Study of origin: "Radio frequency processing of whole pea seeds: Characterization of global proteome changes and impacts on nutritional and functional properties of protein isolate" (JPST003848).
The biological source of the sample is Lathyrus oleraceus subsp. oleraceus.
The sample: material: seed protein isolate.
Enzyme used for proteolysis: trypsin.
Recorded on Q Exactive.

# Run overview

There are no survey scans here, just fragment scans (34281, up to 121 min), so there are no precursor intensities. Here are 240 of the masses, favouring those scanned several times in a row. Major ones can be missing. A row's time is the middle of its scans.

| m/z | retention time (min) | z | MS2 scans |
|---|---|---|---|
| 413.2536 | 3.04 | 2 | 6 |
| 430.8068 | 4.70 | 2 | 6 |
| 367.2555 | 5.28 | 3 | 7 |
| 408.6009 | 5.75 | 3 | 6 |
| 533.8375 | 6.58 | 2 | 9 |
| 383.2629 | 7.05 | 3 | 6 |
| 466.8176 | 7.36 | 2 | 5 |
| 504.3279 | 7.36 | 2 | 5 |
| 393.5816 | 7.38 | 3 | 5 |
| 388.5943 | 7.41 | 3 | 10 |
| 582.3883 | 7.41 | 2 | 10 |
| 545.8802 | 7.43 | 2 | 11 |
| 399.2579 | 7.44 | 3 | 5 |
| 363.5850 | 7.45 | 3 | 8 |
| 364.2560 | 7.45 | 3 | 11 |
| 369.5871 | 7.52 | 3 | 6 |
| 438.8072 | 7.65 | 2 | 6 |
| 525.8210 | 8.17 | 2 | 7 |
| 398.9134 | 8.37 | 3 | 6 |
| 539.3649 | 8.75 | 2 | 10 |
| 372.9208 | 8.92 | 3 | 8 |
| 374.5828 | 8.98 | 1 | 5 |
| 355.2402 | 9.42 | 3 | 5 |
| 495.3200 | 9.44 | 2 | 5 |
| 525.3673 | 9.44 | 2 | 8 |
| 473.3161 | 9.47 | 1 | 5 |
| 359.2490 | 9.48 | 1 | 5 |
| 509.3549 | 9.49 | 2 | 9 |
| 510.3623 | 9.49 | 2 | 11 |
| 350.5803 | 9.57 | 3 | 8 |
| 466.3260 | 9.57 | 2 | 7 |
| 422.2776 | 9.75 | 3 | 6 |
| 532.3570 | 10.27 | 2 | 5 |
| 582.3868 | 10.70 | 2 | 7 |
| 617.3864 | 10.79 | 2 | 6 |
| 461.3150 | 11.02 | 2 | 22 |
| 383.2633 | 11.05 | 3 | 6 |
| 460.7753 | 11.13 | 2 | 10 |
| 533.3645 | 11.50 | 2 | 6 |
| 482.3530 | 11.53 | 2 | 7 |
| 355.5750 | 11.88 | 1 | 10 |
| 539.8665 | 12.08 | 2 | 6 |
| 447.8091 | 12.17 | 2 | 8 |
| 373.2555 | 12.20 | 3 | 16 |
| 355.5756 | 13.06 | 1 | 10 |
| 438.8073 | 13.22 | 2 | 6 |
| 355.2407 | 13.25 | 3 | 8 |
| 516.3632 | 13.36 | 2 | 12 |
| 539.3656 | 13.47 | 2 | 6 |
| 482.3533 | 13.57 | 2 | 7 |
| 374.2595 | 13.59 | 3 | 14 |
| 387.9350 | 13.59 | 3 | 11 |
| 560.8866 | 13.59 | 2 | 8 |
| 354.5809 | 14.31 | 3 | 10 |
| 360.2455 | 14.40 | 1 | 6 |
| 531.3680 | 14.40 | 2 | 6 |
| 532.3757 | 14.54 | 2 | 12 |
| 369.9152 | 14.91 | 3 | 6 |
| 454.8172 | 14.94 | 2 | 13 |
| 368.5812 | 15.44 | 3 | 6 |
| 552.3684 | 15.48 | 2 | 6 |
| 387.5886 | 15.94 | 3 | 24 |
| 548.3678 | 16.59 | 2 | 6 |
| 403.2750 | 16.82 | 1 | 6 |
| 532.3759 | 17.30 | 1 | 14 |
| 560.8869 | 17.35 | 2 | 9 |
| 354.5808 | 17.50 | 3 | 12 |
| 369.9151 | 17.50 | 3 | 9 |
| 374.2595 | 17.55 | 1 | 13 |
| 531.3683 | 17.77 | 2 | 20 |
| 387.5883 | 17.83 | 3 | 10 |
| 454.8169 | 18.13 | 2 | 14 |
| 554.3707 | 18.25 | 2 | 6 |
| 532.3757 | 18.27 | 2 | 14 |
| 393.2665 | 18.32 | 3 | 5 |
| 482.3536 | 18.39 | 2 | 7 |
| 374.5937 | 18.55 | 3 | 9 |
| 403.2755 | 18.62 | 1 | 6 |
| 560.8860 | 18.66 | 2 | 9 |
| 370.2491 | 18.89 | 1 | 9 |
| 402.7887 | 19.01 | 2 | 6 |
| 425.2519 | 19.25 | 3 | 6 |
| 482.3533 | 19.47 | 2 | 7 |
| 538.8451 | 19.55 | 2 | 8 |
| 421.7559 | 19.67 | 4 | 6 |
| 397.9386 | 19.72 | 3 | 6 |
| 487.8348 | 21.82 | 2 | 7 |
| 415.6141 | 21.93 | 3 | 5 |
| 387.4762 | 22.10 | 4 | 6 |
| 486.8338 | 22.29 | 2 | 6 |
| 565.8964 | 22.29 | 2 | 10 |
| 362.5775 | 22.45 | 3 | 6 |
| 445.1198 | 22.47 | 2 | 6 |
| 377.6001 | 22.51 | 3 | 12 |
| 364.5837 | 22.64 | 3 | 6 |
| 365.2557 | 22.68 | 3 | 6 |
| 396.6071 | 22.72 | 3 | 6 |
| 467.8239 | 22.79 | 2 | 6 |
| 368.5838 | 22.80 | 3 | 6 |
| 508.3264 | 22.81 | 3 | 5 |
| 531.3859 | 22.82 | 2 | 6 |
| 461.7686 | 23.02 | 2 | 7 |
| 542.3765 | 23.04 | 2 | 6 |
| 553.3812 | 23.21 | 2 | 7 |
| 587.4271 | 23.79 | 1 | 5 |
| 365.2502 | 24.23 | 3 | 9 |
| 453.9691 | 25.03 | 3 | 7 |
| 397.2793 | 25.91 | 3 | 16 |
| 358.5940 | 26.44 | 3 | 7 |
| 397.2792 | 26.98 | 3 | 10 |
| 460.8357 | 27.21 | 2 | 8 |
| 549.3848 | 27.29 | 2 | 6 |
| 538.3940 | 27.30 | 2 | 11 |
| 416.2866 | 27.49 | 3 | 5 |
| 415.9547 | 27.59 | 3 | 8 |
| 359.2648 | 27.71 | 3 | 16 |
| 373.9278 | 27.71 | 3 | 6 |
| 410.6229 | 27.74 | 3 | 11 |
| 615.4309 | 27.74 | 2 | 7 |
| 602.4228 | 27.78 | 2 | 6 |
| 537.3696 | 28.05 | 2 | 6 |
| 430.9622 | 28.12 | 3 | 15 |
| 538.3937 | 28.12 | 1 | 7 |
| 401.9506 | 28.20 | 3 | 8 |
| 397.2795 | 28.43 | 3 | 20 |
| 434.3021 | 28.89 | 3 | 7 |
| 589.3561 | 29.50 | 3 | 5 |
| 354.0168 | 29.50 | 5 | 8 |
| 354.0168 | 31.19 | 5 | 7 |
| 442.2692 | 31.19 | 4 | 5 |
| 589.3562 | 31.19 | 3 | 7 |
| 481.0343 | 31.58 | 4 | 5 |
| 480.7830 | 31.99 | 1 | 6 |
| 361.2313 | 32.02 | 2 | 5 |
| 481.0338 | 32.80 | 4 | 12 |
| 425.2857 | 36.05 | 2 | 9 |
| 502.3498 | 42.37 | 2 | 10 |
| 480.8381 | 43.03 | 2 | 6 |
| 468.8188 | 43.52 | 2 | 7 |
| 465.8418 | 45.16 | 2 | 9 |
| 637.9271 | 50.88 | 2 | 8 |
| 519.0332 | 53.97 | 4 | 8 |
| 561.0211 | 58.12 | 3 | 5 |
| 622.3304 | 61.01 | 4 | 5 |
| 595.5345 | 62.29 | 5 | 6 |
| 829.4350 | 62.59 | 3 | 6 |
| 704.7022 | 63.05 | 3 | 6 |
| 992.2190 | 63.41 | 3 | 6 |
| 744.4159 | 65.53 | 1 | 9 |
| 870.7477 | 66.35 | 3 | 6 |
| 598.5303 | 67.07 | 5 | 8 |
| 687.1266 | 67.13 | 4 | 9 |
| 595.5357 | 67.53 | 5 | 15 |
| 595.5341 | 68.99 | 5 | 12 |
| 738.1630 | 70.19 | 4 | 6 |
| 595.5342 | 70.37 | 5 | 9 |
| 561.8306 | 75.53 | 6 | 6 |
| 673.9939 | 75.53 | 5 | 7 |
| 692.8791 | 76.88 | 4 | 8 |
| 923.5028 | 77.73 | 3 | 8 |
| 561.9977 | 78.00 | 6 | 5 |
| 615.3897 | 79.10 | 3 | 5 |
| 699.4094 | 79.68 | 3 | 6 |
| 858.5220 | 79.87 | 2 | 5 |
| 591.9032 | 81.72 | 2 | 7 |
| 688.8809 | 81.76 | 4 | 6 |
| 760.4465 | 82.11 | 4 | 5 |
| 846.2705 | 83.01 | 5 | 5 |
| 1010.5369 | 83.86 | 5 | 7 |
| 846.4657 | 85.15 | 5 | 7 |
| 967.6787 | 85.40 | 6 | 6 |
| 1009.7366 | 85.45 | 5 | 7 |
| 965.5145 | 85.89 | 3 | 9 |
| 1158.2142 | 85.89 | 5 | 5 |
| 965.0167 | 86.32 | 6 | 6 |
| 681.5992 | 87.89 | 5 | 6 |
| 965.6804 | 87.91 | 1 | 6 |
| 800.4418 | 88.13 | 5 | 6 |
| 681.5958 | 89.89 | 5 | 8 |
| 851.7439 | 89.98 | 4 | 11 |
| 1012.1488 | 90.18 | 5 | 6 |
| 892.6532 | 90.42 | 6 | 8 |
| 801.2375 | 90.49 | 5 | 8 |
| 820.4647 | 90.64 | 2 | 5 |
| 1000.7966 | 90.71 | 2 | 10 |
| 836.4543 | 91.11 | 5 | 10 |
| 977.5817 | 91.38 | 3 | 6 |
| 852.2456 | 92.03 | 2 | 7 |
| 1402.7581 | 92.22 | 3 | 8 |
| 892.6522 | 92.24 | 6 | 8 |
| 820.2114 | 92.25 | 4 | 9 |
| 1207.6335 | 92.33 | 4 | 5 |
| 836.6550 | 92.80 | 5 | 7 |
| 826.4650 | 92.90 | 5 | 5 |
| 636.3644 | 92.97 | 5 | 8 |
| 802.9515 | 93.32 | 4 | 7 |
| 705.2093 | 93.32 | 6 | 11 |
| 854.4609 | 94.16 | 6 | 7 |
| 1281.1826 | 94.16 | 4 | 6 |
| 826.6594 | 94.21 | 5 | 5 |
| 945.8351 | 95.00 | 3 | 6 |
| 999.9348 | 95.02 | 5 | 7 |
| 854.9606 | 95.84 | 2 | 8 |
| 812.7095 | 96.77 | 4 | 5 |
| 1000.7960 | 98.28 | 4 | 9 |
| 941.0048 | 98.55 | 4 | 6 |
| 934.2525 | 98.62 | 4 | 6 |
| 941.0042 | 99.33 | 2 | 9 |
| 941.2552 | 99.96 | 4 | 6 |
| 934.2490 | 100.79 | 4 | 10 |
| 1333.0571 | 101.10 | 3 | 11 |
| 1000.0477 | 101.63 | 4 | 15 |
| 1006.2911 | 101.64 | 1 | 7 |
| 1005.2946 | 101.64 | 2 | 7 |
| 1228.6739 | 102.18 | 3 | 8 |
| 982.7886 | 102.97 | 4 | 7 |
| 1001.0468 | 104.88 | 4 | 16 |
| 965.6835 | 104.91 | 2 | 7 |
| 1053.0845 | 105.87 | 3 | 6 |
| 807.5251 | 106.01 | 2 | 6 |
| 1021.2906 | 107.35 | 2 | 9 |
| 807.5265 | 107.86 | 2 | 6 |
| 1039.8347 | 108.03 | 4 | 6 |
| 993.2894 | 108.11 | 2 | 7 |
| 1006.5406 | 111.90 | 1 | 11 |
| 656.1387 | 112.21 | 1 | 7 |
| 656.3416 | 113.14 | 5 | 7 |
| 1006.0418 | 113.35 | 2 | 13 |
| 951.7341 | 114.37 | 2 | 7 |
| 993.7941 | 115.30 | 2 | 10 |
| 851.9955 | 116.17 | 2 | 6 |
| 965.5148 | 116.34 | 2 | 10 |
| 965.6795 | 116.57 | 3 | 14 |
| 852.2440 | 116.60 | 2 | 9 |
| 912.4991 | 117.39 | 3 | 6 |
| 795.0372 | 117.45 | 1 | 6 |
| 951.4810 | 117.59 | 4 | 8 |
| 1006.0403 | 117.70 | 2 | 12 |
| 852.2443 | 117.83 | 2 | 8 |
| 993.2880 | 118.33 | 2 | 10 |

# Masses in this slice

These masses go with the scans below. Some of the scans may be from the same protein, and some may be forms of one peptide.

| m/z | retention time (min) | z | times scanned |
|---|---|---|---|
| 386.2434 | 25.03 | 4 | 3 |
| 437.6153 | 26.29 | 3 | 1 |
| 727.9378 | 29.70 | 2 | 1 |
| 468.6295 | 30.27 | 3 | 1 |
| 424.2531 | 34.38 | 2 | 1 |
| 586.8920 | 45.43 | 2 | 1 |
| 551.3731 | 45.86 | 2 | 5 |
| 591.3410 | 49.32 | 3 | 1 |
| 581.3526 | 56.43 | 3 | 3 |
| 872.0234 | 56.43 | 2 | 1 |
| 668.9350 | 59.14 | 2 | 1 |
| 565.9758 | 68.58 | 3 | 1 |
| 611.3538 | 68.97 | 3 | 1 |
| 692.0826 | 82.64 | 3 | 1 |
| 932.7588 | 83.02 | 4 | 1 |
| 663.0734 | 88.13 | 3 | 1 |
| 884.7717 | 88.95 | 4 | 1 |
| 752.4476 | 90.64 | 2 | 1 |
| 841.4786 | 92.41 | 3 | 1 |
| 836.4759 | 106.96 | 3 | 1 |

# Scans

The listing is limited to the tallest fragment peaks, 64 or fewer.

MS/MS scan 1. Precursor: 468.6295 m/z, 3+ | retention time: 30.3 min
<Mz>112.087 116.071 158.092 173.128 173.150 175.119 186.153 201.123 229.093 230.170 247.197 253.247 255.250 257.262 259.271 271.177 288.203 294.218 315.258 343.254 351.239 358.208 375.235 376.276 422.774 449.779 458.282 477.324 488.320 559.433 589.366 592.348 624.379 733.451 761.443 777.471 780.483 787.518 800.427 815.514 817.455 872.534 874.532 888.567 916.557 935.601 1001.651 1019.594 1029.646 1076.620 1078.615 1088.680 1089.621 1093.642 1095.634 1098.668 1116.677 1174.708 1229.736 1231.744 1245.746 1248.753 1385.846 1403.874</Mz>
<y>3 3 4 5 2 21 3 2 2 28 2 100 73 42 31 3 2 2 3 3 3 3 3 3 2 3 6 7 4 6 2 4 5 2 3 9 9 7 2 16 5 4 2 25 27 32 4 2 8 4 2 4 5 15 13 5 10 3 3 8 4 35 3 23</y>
Leading candidate: (+229.16)-K(+229.16)NNTISLR (high, 99%)
What each peak is:
  175.119 y1
  288.203 y2
  375.235 y3
  488.320 y4
  589.366 y5
  817.455 y7
  294.218 b1^2+
  351.239 b2^2+
  815.514 b3
  916.557 b4
  1029.646 b5
  1116.677 b6
  158.092 y1-NH3
  271.177 y2-NH3
  358.208 y3-NH3
  800.427 y7-NH3
  449.779 b4-H2O^2+
  1098.668 b6-H2O
  559.433 a1
  787.518 a3
  888.567 a4
  1001.651 a5
  1088.680 a6
  1403.874 prec
  112.087 Imm-R-NH3
  230.170 cleaved tag

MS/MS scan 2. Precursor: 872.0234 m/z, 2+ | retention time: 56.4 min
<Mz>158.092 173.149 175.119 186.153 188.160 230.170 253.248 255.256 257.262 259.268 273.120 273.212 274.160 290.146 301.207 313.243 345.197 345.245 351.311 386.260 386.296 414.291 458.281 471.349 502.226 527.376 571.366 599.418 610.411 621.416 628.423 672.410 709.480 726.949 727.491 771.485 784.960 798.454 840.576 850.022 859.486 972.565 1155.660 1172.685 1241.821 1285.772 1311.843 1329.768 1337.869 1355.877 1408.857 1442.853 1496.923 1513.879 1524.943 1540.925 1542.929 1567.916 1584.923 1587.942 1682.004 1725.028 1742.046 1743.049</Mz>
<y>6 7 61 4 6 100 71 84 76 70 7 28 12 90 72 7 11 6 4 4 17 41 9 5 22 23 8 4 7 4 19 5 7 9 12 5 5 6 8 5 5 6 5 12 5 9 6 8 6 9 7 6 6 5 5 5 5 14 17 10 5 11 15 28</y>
Leading candidate: (+229.16)-RRLDIK(+229.16)PDDR at M+1 (high, 99%)
What each peak is:
  175.119 y1
  290.146 y2
  502.226 y4
  859.486 y5
  972.565 y6
  1337.869 b7
  726.949 b8^2+
  1567.916 b9
  158.092 y1-NH3
  273.120 y2-NH3
  1742.046 prec
  230.170 cleaved tag
  1743.049 prec isotope

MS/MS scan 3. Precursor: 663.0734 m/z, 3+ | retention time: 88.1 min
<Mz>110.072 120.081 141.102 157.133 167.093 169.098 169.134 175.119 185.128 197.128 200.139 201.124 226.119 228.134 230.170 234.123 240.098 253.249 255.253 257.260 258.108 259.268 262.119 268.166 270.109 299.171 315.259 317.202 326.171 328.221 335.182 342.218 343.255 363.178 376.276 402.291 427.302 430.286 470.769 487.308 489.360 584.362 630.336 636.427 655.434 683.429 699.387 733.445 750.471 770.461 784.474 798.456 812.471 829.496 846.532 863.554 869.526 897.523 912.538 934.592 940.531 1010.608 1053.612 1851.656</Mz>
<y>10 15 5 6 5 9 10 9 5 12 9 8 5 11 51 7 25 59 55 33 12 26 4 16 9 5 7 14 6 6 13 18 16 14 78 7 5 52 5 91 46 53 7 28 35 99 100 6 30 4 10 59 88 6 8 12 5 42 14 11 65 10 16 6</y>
Leading candidate: (+229.16)-SIGPVEQLALNFIK(+229.16) (high, 99%)
What each peak is:
  376.276 y1
  489.360 y2
  636.427 y3
  750.471 y4
  863.554 y5
  934.592 y6
  317.202 b1
  430.286 b2
  487.308 b3
  584.362 b4
  683.429 b5
  812.471 b6
  940.531 b7
  1053.612 b8
  733.445 y4-NH3
  846.532 y5-NH3
  770.461 y12-H2O^2+
  402.291 a2
  655.434 a5
  784.474 a6
  912.538 a7
  157.133 int LA-CO
  169.134 int PV-CO
  185.128 int LA
  197.128 int PV
  200.139 int LN-CO
  228.134 int LN
  234.123 int NF-CO
  240.098 int EQ-H2O
  258.108 int EQ
  262.119 int NF
  268.166 int IGP
  299.171 int ALN
  326.171 int PVE
  120.081 Imm-F
  230.170 cleaved tag

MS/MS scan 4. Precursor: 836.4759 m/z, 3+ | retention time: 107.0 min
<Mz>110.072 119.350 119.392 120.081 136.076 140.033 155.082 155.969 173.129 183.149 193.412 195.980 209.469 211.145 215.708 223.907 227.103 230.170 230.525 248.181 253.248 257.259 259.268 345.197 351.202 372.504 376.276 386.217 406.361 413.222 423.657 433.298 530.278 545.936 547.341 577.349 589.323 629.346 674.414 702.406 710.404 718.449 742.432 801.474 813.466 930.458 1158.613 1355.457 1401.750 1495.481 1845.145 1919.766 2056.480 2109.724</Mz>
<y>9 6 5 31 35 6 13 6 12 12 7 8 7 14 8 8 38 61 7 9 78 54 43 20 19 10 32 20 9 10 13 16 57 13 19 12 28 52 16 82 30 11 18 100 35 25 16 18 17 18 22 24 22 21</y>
Leading candidate: (+229.16)-N(+0.98)MIIVPEMIGSIIGVYNGK(+229.16) (high, 99%)
What each peak is:
  376.276 y1
  433.298 y2
  547.341 y3
  710.404 y4
  345.197 b1
  589.323 b3
  702.406 b4
  801.474 b5
  1158.613 b8
  674.414 a4
  136.076 Imm-Y
  230.170 cleaved tag

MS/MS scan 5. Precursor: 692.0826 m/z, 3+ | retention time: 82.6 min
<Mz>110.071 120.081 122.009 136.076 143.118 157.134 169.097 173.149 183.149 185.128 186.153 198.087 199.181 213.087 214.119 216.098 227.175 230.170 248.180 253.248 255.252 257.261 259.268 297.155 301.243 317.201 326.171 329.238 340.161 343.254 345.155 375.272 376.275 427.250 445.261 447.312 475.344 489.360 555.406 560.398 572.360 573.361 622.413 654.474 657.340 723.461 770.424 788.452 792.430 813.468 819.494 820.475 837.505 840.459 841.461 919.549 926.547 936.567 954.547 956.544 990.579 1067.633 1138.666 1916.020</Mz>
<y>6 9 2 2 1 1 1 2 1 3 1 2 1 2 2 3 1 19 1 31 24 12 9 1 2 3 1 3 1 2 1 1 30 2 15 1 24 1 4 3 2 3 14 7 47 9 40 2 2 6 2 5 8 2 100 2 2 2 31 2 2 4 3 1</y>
Leading candidate: (+229.16)-SQPDLAILAVNTFVK(+229.16) (high, 99%)
What each peak is:
  376.275 y1
  475.344 y2
  622.413 y3
  723.461 y4
  837.505 y5
  936.567 y6
  317.201 b1
  445.261 b2
  657.340 b4
  770.424 b5
  841.461 b6
  954.547 b7
  1067.633 b8
  1138.666 b9
  819.494 y5-H2O
  820.475 y5-NH3
  919.549 y6-NH3
  990.579 y7-NH3
  427.250 b2-H2O
  813.468 a6
  926.547 a7
  157.134 int LA-CO
  185.128 int LA
  198.087 int NT-H2O
  199.181 int IL-CO
  213.087 int PD
  214.119 int VN
  216.098 int NT
  227.175 int IL
  326.171 int PDL
  120.081 Imm-F
  230.170 cleaved tag

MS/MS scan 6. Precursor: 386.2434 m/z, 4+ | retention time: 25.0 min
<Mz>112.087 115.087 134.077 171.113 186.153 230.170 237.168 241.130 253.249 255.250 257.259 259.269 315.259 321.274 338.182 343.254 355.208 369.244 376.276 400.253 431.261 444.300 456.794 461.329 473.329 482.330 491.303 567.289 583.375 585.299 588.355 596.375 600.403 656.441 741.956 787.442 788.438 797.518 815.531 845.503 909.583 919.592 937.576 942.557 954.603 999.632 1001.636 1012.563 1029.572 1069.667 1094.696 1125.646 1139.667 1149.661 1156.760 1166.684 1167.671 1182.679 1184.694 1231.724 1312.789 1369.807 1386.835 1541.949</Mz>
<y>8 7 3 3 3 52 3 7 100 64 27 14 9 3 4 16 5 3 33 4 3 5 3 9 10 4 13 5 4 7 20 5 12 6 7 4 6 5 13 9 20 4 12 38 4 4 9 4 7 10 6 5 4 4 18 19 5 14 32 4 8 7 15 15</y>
Leading candidate: (+229.16)-LTRPTRPDK(+229.16) (high, 99%)
What each peak is:
  376.276 y1
  491.303 y2
  588.355 y3
  845.503 y5
  942.557 y6
  343.254 b1
  444.300 b2
  600.403 b3
  954.603 b6
  1166.684 b8
  1182.679 y8-NH3
  583.375 b3-NH3
  937.576 b6-NH3
  1149.661 b8-NH3
  315.259 a1
  1541.949 prec
  355.208 int TRP
  567.289 int PTRPD
  112.087 Imm-R-NH3
  230.170 cleaved tag

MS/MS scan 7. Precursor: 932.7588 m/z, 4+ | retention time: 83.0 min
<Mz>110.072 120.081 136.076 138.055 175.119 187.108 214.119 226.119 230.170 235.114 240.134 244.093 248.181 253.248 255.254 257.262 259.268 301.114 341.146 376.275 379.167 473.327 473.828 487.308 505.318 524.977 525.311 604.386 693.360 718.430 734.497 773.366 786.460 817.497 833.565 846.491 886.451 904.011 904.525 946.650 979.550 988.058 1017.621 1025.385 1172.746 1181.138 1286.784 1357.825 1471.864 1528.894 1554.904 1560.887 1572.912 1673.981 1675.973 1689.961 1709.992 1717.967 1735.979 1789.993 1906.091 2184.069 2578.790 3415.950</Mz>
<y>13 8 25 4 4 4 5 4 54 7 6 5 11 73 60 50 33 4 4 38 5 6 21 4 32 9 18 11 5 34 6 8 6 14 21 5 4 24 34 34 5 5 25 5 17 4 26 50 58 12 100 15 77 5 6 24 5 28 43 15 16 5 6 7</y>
Leading candidate: [+229.1629]-K[+229.1629]FVLPENANTYAVSAVC[+45.9877]QDGVLSVNVEK[+229.1629] (low, 40%)
What each peak is:
  376.275 y1
  505.318 y2
  604.386 y3
  718.430 y4
  817.497 y5
  904.525 y6
  1017.621 y7
  734.497 b2
  833.565 b3
  946.650 b4
  473.828 b4^2+
  1172.746 b6
  1286.784 b7
  1357.825 b8
  1471.864 b9
  1572.912 b10
  1735.979 b11
  904.011 b12^2+
  1906.091 b13
  487.308 y2-H2O
  1554.904 b10-H2O
  1717.967 b11-H2O
  1789.993 b12-NH3
  988.058 b14-H2O^2+
  187.108 int VS
  214.119 int VN
  244.093 int EN
  301.114 int QDG
  341.146 int PEN
  120.081 Imm-F
  136.076 Imm-Y
  230.170 cleaved tag

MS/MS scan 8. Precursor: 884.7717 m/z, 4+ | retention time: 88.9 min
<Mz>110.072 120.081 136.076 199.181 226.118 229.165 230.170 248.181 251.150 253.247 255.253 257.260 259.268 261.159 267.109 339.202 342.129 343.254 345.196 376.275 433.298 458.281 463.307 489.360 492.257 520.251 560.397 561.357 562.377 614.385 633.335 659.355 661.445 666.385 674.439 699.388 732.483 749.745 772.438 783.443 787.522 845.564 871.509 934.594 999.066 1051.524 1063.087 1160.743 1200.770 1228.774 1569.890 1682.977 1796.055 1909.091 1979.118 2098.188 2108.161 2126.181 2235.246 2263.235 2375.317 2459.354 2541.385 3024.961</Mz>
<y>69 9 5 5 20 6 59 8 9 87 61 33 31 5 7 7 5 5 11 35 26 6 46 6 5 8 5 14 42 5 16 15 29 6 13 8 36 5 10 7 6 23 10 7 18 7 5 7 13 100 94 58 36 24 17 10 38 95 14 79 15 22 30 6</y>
Leading candidate: (+229.16)-DLSNLVK(+229.16)PEDIINSEHLTTLLAVVSK(+229.16) (high, 99%)
What each peak is:
  376.275 y1
  463.307 y2
  562.377 y3
  661.445 y4
  732.483 y5
  845.564 y6
  1160.743 y9
  345.196 b1
  458.281 b2
  659.355 b4
  772.438 b5
  871.509 b6
  1228.774 b7
  1569.890 b10
  1682.977 b11
  1796.055 b12
  999.066 b14^2+
  2126.181 b15
  2263.235 b16
  1979.118 b14-H2O
  2108.161 b15-H2O
  2459.354 b18-H2O
  1200.770 a7
  2098.188 a15
  2235.246 a16
  251.150 int HL
  267.109 int EH
  342.129 int PED
  699.388 int K(+229.16)PED
  110.072 Imm-H
  230.170 cleaved tag

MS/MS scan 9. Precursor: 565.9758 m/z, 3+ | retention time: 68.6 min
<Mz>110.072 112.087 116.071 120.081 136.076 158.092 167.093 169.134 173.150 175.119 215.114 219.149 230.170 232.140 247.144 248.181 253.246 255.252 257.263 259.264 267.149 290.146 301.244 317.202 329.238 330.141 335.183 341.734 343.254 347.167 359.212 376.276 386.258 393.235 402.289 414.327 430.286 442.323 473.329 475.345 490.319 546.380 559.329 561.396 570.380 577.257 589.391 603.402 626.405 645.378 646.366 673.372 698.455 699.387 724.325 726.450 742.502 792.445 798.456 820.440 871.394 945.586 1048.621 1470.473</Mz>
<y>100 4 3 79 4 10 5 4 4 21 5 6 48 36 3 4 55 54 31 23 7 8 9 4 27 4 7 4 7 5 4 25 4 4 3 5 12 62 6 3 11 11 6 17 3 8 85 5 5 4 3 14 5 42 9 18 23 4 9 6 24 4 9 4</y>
Leading candidate: (+229.16)-VLFHVFFTEDGR (high, 99%)
What each peak is:
  175.119 y1
  232.140 y2
  347.167 y3
  577.257 y5
  724.325 y6
  871.394 y7
  329.238 b1
  442.323 b2
  589.391 b3
  726.450 b4
  158.092 y1-NH3
  215.114 y2-NH3
  330.141 y3-NH3
  301.244 a1
  414.327 a2
  561.396 a3
  698.455 a4
  219.149 int VF-CO
  247.144 int VF
  110.072 Imm-H
  112.087 Imm-R-NH3
  120.081 Imm-F
  230.170 cleaved tag

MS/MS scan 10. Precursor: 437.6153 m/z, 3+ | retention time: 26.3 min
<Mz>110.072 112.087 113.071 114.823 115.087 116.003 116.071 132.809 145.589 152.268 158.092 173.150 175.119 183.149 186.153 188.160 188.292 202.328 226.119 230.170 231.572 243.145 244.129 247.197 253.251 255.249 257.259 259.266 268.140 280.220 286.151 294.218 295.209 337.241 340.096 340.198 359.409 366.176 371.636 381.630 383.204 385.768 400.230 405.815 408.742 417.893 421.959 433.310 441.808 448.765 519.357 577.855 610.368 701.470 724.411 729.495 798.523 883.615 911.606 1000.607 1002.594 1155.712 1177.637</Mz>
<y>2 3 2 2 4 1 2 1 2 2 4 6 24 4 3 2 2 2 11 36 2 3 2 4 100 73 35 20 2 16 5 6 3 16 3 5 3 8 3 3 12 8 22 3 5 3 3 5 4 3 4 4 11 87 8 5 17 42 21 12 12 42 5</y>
Leading candidate: (+229.16)-K(+229.16)NPIPQR (high, 99%)
What each peak is:
  175.119 y1
  400.230 y3
  610.368 y5
  724.411 y6
  294.218 b1^2+
  701.470 b2
  798.523 b3
  911.606 b4
  158.092 y1-NH3
  286.151 y2-NH3
  383.204 y3-NH3
  883.615 a4
  112.087 Imm-R-NH3
  230.170 cleaved tag

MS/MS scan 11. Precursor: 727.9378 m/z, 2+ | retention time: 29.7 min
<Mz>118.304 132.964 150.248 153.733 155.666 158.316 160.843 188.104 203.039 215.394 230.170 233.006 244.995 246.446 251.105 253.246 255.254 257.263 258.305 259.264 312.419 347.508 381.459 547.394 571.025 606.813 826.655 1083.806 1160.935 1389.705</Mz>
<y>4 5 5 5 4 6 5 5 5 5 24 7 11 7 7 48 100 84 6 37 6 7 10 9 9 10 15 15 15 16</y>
Leading candidate: not identified

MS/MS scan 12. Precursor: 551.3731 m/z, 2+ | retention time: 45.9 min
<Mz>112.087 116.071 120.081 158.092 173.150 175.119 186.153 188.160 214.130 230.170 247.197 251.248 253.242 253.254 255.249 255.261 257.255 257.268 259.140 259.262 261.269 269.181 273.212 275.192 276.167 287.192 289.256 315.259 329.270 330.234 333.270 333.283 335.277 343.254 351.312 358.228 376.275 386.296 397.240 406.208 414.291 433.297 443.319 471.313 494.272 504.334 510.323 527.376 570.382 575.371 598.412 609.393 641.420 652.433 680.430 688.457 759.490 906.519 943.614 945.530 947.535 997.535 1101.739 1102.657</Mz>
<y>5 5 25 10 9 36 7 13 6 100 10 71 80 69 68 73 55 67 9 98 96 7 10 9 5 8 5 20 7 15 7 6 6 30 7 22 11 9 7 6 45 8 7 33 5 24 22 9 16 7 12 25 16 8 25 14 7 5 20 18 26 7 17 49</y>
Leading candidate: (+229.16)-IAIGAAK(+229.16) (very low, 20%) / (+229.16)-IALGAAK(+229.16) (very low, 20%) / (+229.16)-IAIAGAK(+229.16) (very low, 5%)
What each peak is (best match):
  376.275 y1
  575.371 y4
  688.457 y5
  759.490 y6
  343.254 b1
  414.291 b2
  527.376 b3
  315.259 a1
  386.296 a2
  1101.739 prec
  230.170 cleaved tag

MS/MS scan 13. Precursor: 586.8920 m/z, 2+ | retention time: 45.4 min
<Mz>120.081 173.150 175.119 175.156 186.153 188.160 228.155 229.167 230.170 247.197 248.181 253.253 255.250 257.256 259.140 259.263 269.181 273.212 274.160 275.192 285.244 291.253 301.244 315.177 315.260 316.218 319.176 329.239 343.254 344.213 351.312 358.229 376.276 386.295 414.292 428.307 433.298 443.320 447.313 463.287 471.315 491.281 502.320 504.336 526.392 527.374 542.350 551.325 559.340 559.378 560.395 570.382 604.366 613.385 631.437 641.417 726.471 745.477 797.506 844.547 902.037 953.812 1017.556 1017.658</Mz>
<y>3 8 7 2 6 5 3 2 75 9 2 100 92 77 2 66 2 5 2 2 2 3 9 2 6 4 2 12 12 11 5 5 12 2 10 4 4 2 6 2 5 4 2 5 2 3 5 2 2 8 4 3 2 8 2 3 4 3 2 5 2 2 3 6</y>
Leading candidate: (+229.16)-VVNALAK(+229.16) (fairly high, 90%)
What each peak is:
  376.276 y1
  447.313 y2
  560.395 y3
  631.437 y4
  316.218 y4^2+
  745.477 y5
  844.547 y6
  329.239 b1
  428.307 b2
  542.350 b3
  613.385 b4
  726.471 b5
  797.506 b6
  301.244 a1
  230.170 cleaved tag

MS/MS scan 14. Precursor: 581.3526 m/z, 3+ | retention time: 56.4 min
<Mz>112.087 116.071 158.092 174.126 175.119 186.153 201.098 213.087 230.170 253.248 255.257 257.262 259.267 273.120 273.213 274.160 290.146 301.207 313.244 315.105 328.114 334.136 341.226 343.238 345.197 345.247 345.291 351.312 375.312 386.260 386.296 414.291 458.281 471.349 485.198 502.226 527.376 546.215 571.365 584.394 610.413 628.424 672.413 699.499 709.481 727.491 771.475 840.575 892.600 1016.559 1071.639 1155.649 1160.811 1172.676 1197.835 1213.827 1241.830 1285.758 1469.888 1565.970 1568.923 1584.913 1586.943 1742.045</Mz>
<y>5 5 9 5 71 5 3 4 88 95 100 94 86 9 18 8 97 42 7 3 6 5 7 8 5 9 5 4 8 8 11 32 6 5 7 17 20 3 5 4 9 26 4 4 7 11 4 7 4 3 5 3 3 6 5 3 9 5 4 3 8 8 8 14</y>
Leading candidate: (+229.16)-RRLDIK(+229.16)PDDR (fairly high, 90%)
What each peak is:
  175.119 y1
  290.146 y2
  502.226 y4
  158.092 y1-NH3
  273.120 y2-NH3
  485.198 y4-NH3
  1742.045 prec
  112.087 Imm-R-NH3
  230.170 cleaved tag

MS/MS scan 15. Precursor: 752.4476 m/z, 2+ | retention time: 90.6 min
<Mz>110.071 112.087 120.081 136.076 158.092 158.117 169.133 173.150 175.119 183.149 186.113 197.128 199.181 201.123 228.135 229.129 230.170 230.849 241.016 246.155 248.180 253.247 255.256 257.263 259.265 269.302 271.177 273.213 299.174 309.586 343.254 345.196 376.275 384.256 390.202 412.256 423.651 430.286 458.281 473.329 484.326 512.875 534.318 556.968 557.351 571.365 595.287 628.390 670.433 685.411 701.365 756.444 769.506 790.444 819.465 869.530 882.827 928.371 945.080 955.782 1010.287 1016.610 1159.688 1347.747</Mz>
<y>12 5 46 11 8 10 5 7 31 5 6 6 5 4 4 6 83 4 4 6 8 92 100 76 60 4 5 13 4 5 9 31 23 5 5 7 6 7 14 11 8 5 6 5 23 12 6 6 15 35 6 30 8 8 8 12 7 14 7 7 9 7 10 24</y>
Leading candidate: (+229.16)-DILNAIFEIAR (fairly high, 90%)
What each peak is:
  175.119 y1
  246.155 y2
  819.465 y7
  1159.688 y10
  345.196 b1
  458.281 b2
  571.365 b3
  685.411 b4
  756.444 b5
  869.530 b6
  1016.610 b7
  158.092 y1-NH3
  229.129 y2-NH3
  430.286 a2
  299.174 int LNA
  390.202 int IFE
  412.256 int ILNA
  112.087 Imm-R-NH3
  120.081 Imm-F
  230.170 cleaved tag

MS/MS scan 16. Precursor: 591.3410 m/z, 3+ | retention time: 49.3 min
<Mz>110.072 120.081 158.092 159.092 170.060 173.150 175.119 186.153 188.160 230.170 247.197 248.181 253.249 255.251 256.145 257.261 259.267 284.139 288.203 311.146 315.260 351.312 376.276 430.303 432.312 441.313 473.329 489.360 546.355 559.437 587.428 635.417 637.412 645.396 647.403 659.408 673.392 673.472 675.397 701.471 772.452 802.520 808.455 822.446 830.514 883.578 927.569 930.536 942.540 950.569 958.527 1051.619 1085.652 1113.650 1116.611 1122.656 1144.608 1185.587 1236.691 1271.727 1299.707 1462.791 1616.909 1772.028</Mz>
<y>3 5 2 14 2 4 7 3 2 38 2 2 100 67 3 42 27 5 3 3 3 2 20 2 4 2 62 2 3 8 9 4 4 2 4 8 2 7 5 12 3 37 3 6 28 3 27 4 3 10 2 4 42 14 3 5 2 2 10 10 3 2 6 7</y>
Leading candidate: (+229.16)-K(+229.16)FTDTANFTLR (fairly high, 90%)
What each peak is:
  175.119 y1
  288.203 y2
  822.446 y7
  1185.587 y10
  587.428 b1
  950.569 b4
  1051.619 b5
  1122.656 b6
  1236.691 b7
  158.092 y1-NH3
  559.437 a1
  120.081 Imm-F
  230.170 cleaved tag
Likely interfering peptide: (+229.16)-K(+229.16)NEPWWPK(+229.16), 3+, precursor 591.36. Ions: y1 376.276, y2 473.329, y3 659.408, b2 701.471, b3 830.514, b4 927.569, y5 942.540, b5 1113.650

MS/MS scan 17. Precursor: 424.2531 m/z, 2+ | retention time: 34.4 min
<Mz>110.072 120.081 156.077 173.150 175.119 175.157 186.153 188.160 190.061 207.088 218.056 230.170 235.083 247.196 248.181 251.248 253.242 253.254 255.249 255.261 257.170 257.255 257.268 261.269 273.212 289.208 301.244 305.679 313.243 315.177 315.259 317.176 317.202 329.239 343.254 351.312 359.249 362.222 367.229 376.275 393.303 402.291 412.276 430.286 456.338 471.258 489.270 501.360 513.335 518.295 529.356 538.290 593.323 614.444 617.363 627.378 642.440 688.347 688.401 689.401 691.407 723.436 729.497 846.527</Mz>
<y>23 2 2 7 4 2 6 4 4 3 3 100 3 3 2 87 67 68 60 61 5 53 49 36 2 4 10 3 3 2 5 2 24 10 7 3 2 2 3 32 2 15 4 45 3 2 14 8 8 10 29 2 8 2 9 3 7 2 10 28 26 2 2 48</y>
Leading candidate: none found

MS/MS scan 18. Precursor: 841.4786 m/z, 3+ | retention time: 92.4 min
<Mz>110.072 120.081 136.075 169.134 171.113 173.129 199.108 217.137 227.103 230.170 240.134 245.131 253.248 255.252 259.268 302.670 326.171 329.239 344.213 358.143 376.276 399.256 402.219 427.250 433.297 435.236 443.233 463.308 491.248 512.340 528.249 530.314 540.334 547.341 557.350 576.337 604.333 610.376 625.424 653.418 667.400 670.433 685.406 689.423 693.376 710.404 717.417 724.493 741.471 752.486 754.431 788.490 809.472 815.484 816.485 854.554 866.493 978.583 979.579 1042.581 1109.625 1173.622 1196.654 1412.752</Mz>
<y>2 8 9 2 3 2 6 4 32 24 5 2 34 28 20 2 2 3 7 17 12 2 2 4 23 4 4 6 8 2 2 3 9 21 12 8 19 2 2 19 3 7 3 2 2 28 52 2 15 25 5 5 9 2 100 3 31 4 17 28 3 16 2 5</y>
Against scan 4, the neutral mass is about 15.01 Da heavier. The peaks in common include that scan's y1, y2, y3 and y4. Shifted by that mass: that scan's b3 to 604.333, b4 to 717.417, b5 to 816.485, b8 to 1173.622.
Leading candidate: (+229.16)-NM(+15.99)IIVPEMIGSIIGVYNGK(+229.16) (high, 99%)
What each peak is:
  376.276 y1
  433.297 y2
  547.341 y3
  710.404 y4
  809.472 y5
  866.493 y6
  979.579 y7
  344.213 b1
  491.248 b2
  604.333 b3
  717.417 b4
  816.485 b5
  1042.581 b7
  1173.622 b8
  530.314 y3-NH3
  693.376 y4-NH3
  427.250 b2-CH4SO
  540.334 b3-CH4SO
  653.418 b4-CH4SO
  752.486 b5-CH4SO
  978.583 b7-CH4SO
  1109.625 b8-CH4SO
  1412.752 b11-H2O
  576.337 a3
  689.423 a4
  788.490 a5
  171.113 int IG
  199.108 int PE-CO
  217.137 int MI-CO
  227.103 int PE
  245.131 int MI
  326.171 int VPE
  358.143 int PEM
  528.249 int PEMIG
  136.075 Imm-Y
  230.170 cleaved tag

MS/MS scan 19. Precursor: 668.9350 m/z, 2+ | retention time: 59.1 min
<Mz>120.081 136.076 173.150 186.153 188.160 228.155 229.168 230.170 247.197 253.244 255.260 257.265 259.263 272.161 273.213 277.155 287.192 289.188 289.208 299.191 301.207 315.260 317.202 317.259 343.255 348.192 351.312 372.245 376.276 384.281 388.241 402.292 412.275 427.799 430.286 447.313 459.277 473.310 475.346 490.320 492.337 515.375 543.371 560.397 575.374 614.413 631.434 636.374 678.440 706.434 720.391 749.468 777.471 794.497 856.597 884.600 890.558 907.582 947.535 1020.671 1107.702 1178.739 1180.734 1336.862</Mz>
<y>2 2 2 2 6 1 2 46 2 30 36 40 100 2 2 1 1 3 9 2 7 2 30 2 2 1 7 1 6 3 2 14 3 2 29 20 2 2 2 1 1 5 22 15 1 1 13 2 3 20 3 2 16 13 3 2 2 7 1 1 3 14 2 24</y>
Leading candidate: (+229.16)-SLAYLLAK(+229.16) (fairly high, 95%)
What each peak is:
  376.276 y1
  447.313 y2
  560.397 y3
  907.582 y6
  1020.671 y7
  317.202 b1
  430.286 b2
  777.471 b5
  890.558 b6
  543.371 y3-NH3
  412.275 b2-H2O
  289.208 a1
  402.292 a2
  1336.862 prec
  348.192 int LAY
  136.076 Imm-Y
  230.170 cleaved tag

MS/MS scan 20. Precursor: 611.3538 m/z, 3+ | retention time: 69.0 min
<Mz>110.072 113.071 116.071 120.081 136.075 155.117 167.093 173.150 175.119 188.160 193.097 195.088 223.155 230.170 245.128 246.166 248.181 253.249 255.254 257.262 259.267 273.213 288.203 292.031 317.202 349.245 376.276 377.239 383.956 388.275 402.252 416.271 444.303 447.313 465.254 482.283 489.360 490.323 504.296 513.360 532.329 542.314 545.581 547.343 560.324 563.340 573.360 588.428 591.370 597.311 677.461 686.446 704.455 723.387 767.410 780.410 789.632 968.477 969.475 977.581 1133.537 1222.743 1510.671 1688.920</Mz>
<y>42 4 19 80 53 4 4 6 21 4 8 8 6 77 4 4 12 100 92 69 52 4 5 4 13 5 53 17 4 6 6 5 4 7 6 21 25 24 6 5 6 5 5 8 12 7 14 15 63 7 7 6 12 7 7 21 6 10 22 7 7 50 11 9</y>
Leading candidate: (+229.16)-SVGSYGMGYLVLK(+229.16) (high, 98%)
What each peak is:
  376.276 y1
  489.360 y2
  588.428 y3
  317.202 b1
  416.271 b2
  560.324 b4
  723.387 b5
  780.410 b6
  968.477 b8
  542.314 b4-H2O
  388.275 a2
  532.329 a4
  136.075 Imm-Y
  230.170 cleaved tag

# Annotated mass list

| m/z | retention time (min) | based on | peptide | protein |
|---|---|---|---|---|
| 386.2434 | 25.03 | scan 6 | (+229.16)-LTRPTRPDK(+229.16) | Ribosomal protein L15 (A0A9D4WQ37) |
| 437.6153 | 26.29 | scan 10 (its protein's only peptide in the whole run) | (+229.16)-K(+229.16)NPIPQR | COX2 (rests on one peptide) |
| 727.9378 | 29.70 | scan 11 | not assigned | - |
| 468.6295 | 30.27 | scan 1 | (+229.16)-K(+229.16)NNTISLR | Ribosomal protein L15 (A0A9D4WQ37) |
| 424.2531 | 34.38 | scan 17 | not assigned | - |
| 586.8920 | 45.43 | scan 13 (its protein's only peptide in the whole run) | (+229.16)-VVNALAK(+229.16) | atpA (rests on one peptide) |
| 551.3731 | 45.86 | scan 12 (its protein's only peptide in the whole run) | (+229.16)-IAIGAAK(+229.16) (only a guess) | non-specific serine/threonine protein kinase (A0A9D4XEH5), if the peptide is right (rests on one peptide) |
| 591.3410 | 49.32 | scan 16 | (+229.16)-K(+229.16)FTDTANFTLR | Ubiquitin thioesterase OTU (A0A9D5B7N9) |
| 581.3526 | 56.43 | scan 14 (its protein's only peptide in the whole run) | (+229.16)-RRLDIK(+229.16)PDDR | Uncharacterized protein (A0A9D5BHU0) (rests on one peptide) |
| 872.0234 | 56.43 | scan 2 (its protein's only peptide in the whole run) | (+229.16)-RRLDIK(+229.16)PDDR at M+1 | Uncharacterized protein (A0A9D5BHU0) (rests on one peptide) |
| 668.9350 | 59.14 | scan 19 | (+229.16)-SLAYLLAK(+229.16) | PYRB3 (or a close relative) |
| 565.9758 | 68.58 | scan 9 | (+229.16)-VLFHVFFTEDGR | Beta-adaptin-like protein (A0A9D4VQP4) |
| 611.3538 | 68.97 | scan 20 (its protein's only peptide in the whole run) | (+229.16)-SVGSYGMGYLVLK(+229.16) | Uncharacterized protein (A0A9D4Y2P2) (rests on one peptide) |
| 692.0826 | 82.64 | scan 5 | (+229.16)-SQPDLAILAVNTFVK(+229.16) | Beta-adaptin-like protein (A0A9D4VQP4) |
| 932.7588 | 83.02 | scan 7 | [+229.1629]-K[+229.1629]FVLPENANTYAVSAVC[+45.9877]QDGVLSVNVEK[+229.1629] (only a guess) | - |
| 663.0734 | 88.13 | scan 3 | (+229.16)-SIGPVEQLALNFIK(+229.16) | Ubiquitin thioesterase OTU (A0A9D5B7N9) |
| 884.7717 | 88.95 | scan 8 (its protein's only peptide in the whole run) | (+229.16)-DLSNLVK(+229.16)PEDIINSEHLTTLLAVVSK(+229.16) | V-type proton ATPase subunit C (A0A9D5B3B4) (rests on one peptide) |
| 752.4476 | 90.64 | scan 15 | (+229.16)-DILNAIFEIAR | PYRB3 |
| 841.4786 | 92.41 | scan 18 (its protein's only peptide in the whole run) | (+229.16)-NM(+15.99)IIVPEMIGSIIGVYNGK(+229.16) | 40S ribosomal protein S15-4 (A0A9D4W5F4) (rests on one peptide) |
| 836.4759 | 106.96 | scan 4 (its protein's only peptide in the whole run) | (+229.16)-N(+0.98)MIIVPEMIGSIIGVYNGK(+229.16) | 40S ribosomal protein S15-4 (A0A9D4W5F4) (rests on one peptide) |

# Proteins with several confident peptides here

- Scans 1 and 6: 2 peptides of Ribosomal protein L15 (KIW84_053305, A0A9D4WQ37). These scans cover residues 66-74 and 221-228 of its 231 residues.
- Scans 3 and 16: 2 peptides of Ubiquitin thioesterase OTU (KIW84_020301, A0A9D5B7N9). These scans cover residues 148-161 and 168-178 of its 208 residues.
- Scans 5 and 9: 2 peptides of Beta-adaptin-like protein (KIW84_074116, A0A9D4VQP4). These scans cover residues 81-95 and 778-789 of its 896 residues.
- Scans 15 and 19: 2 peptides of Aspartate carbamoyltransferase 3, chloroplastic (PYRB3, Q43064). These scans cover residues 97-107 and 253-260 of its 391 residues. 1 of the peptides could also come from a close relative.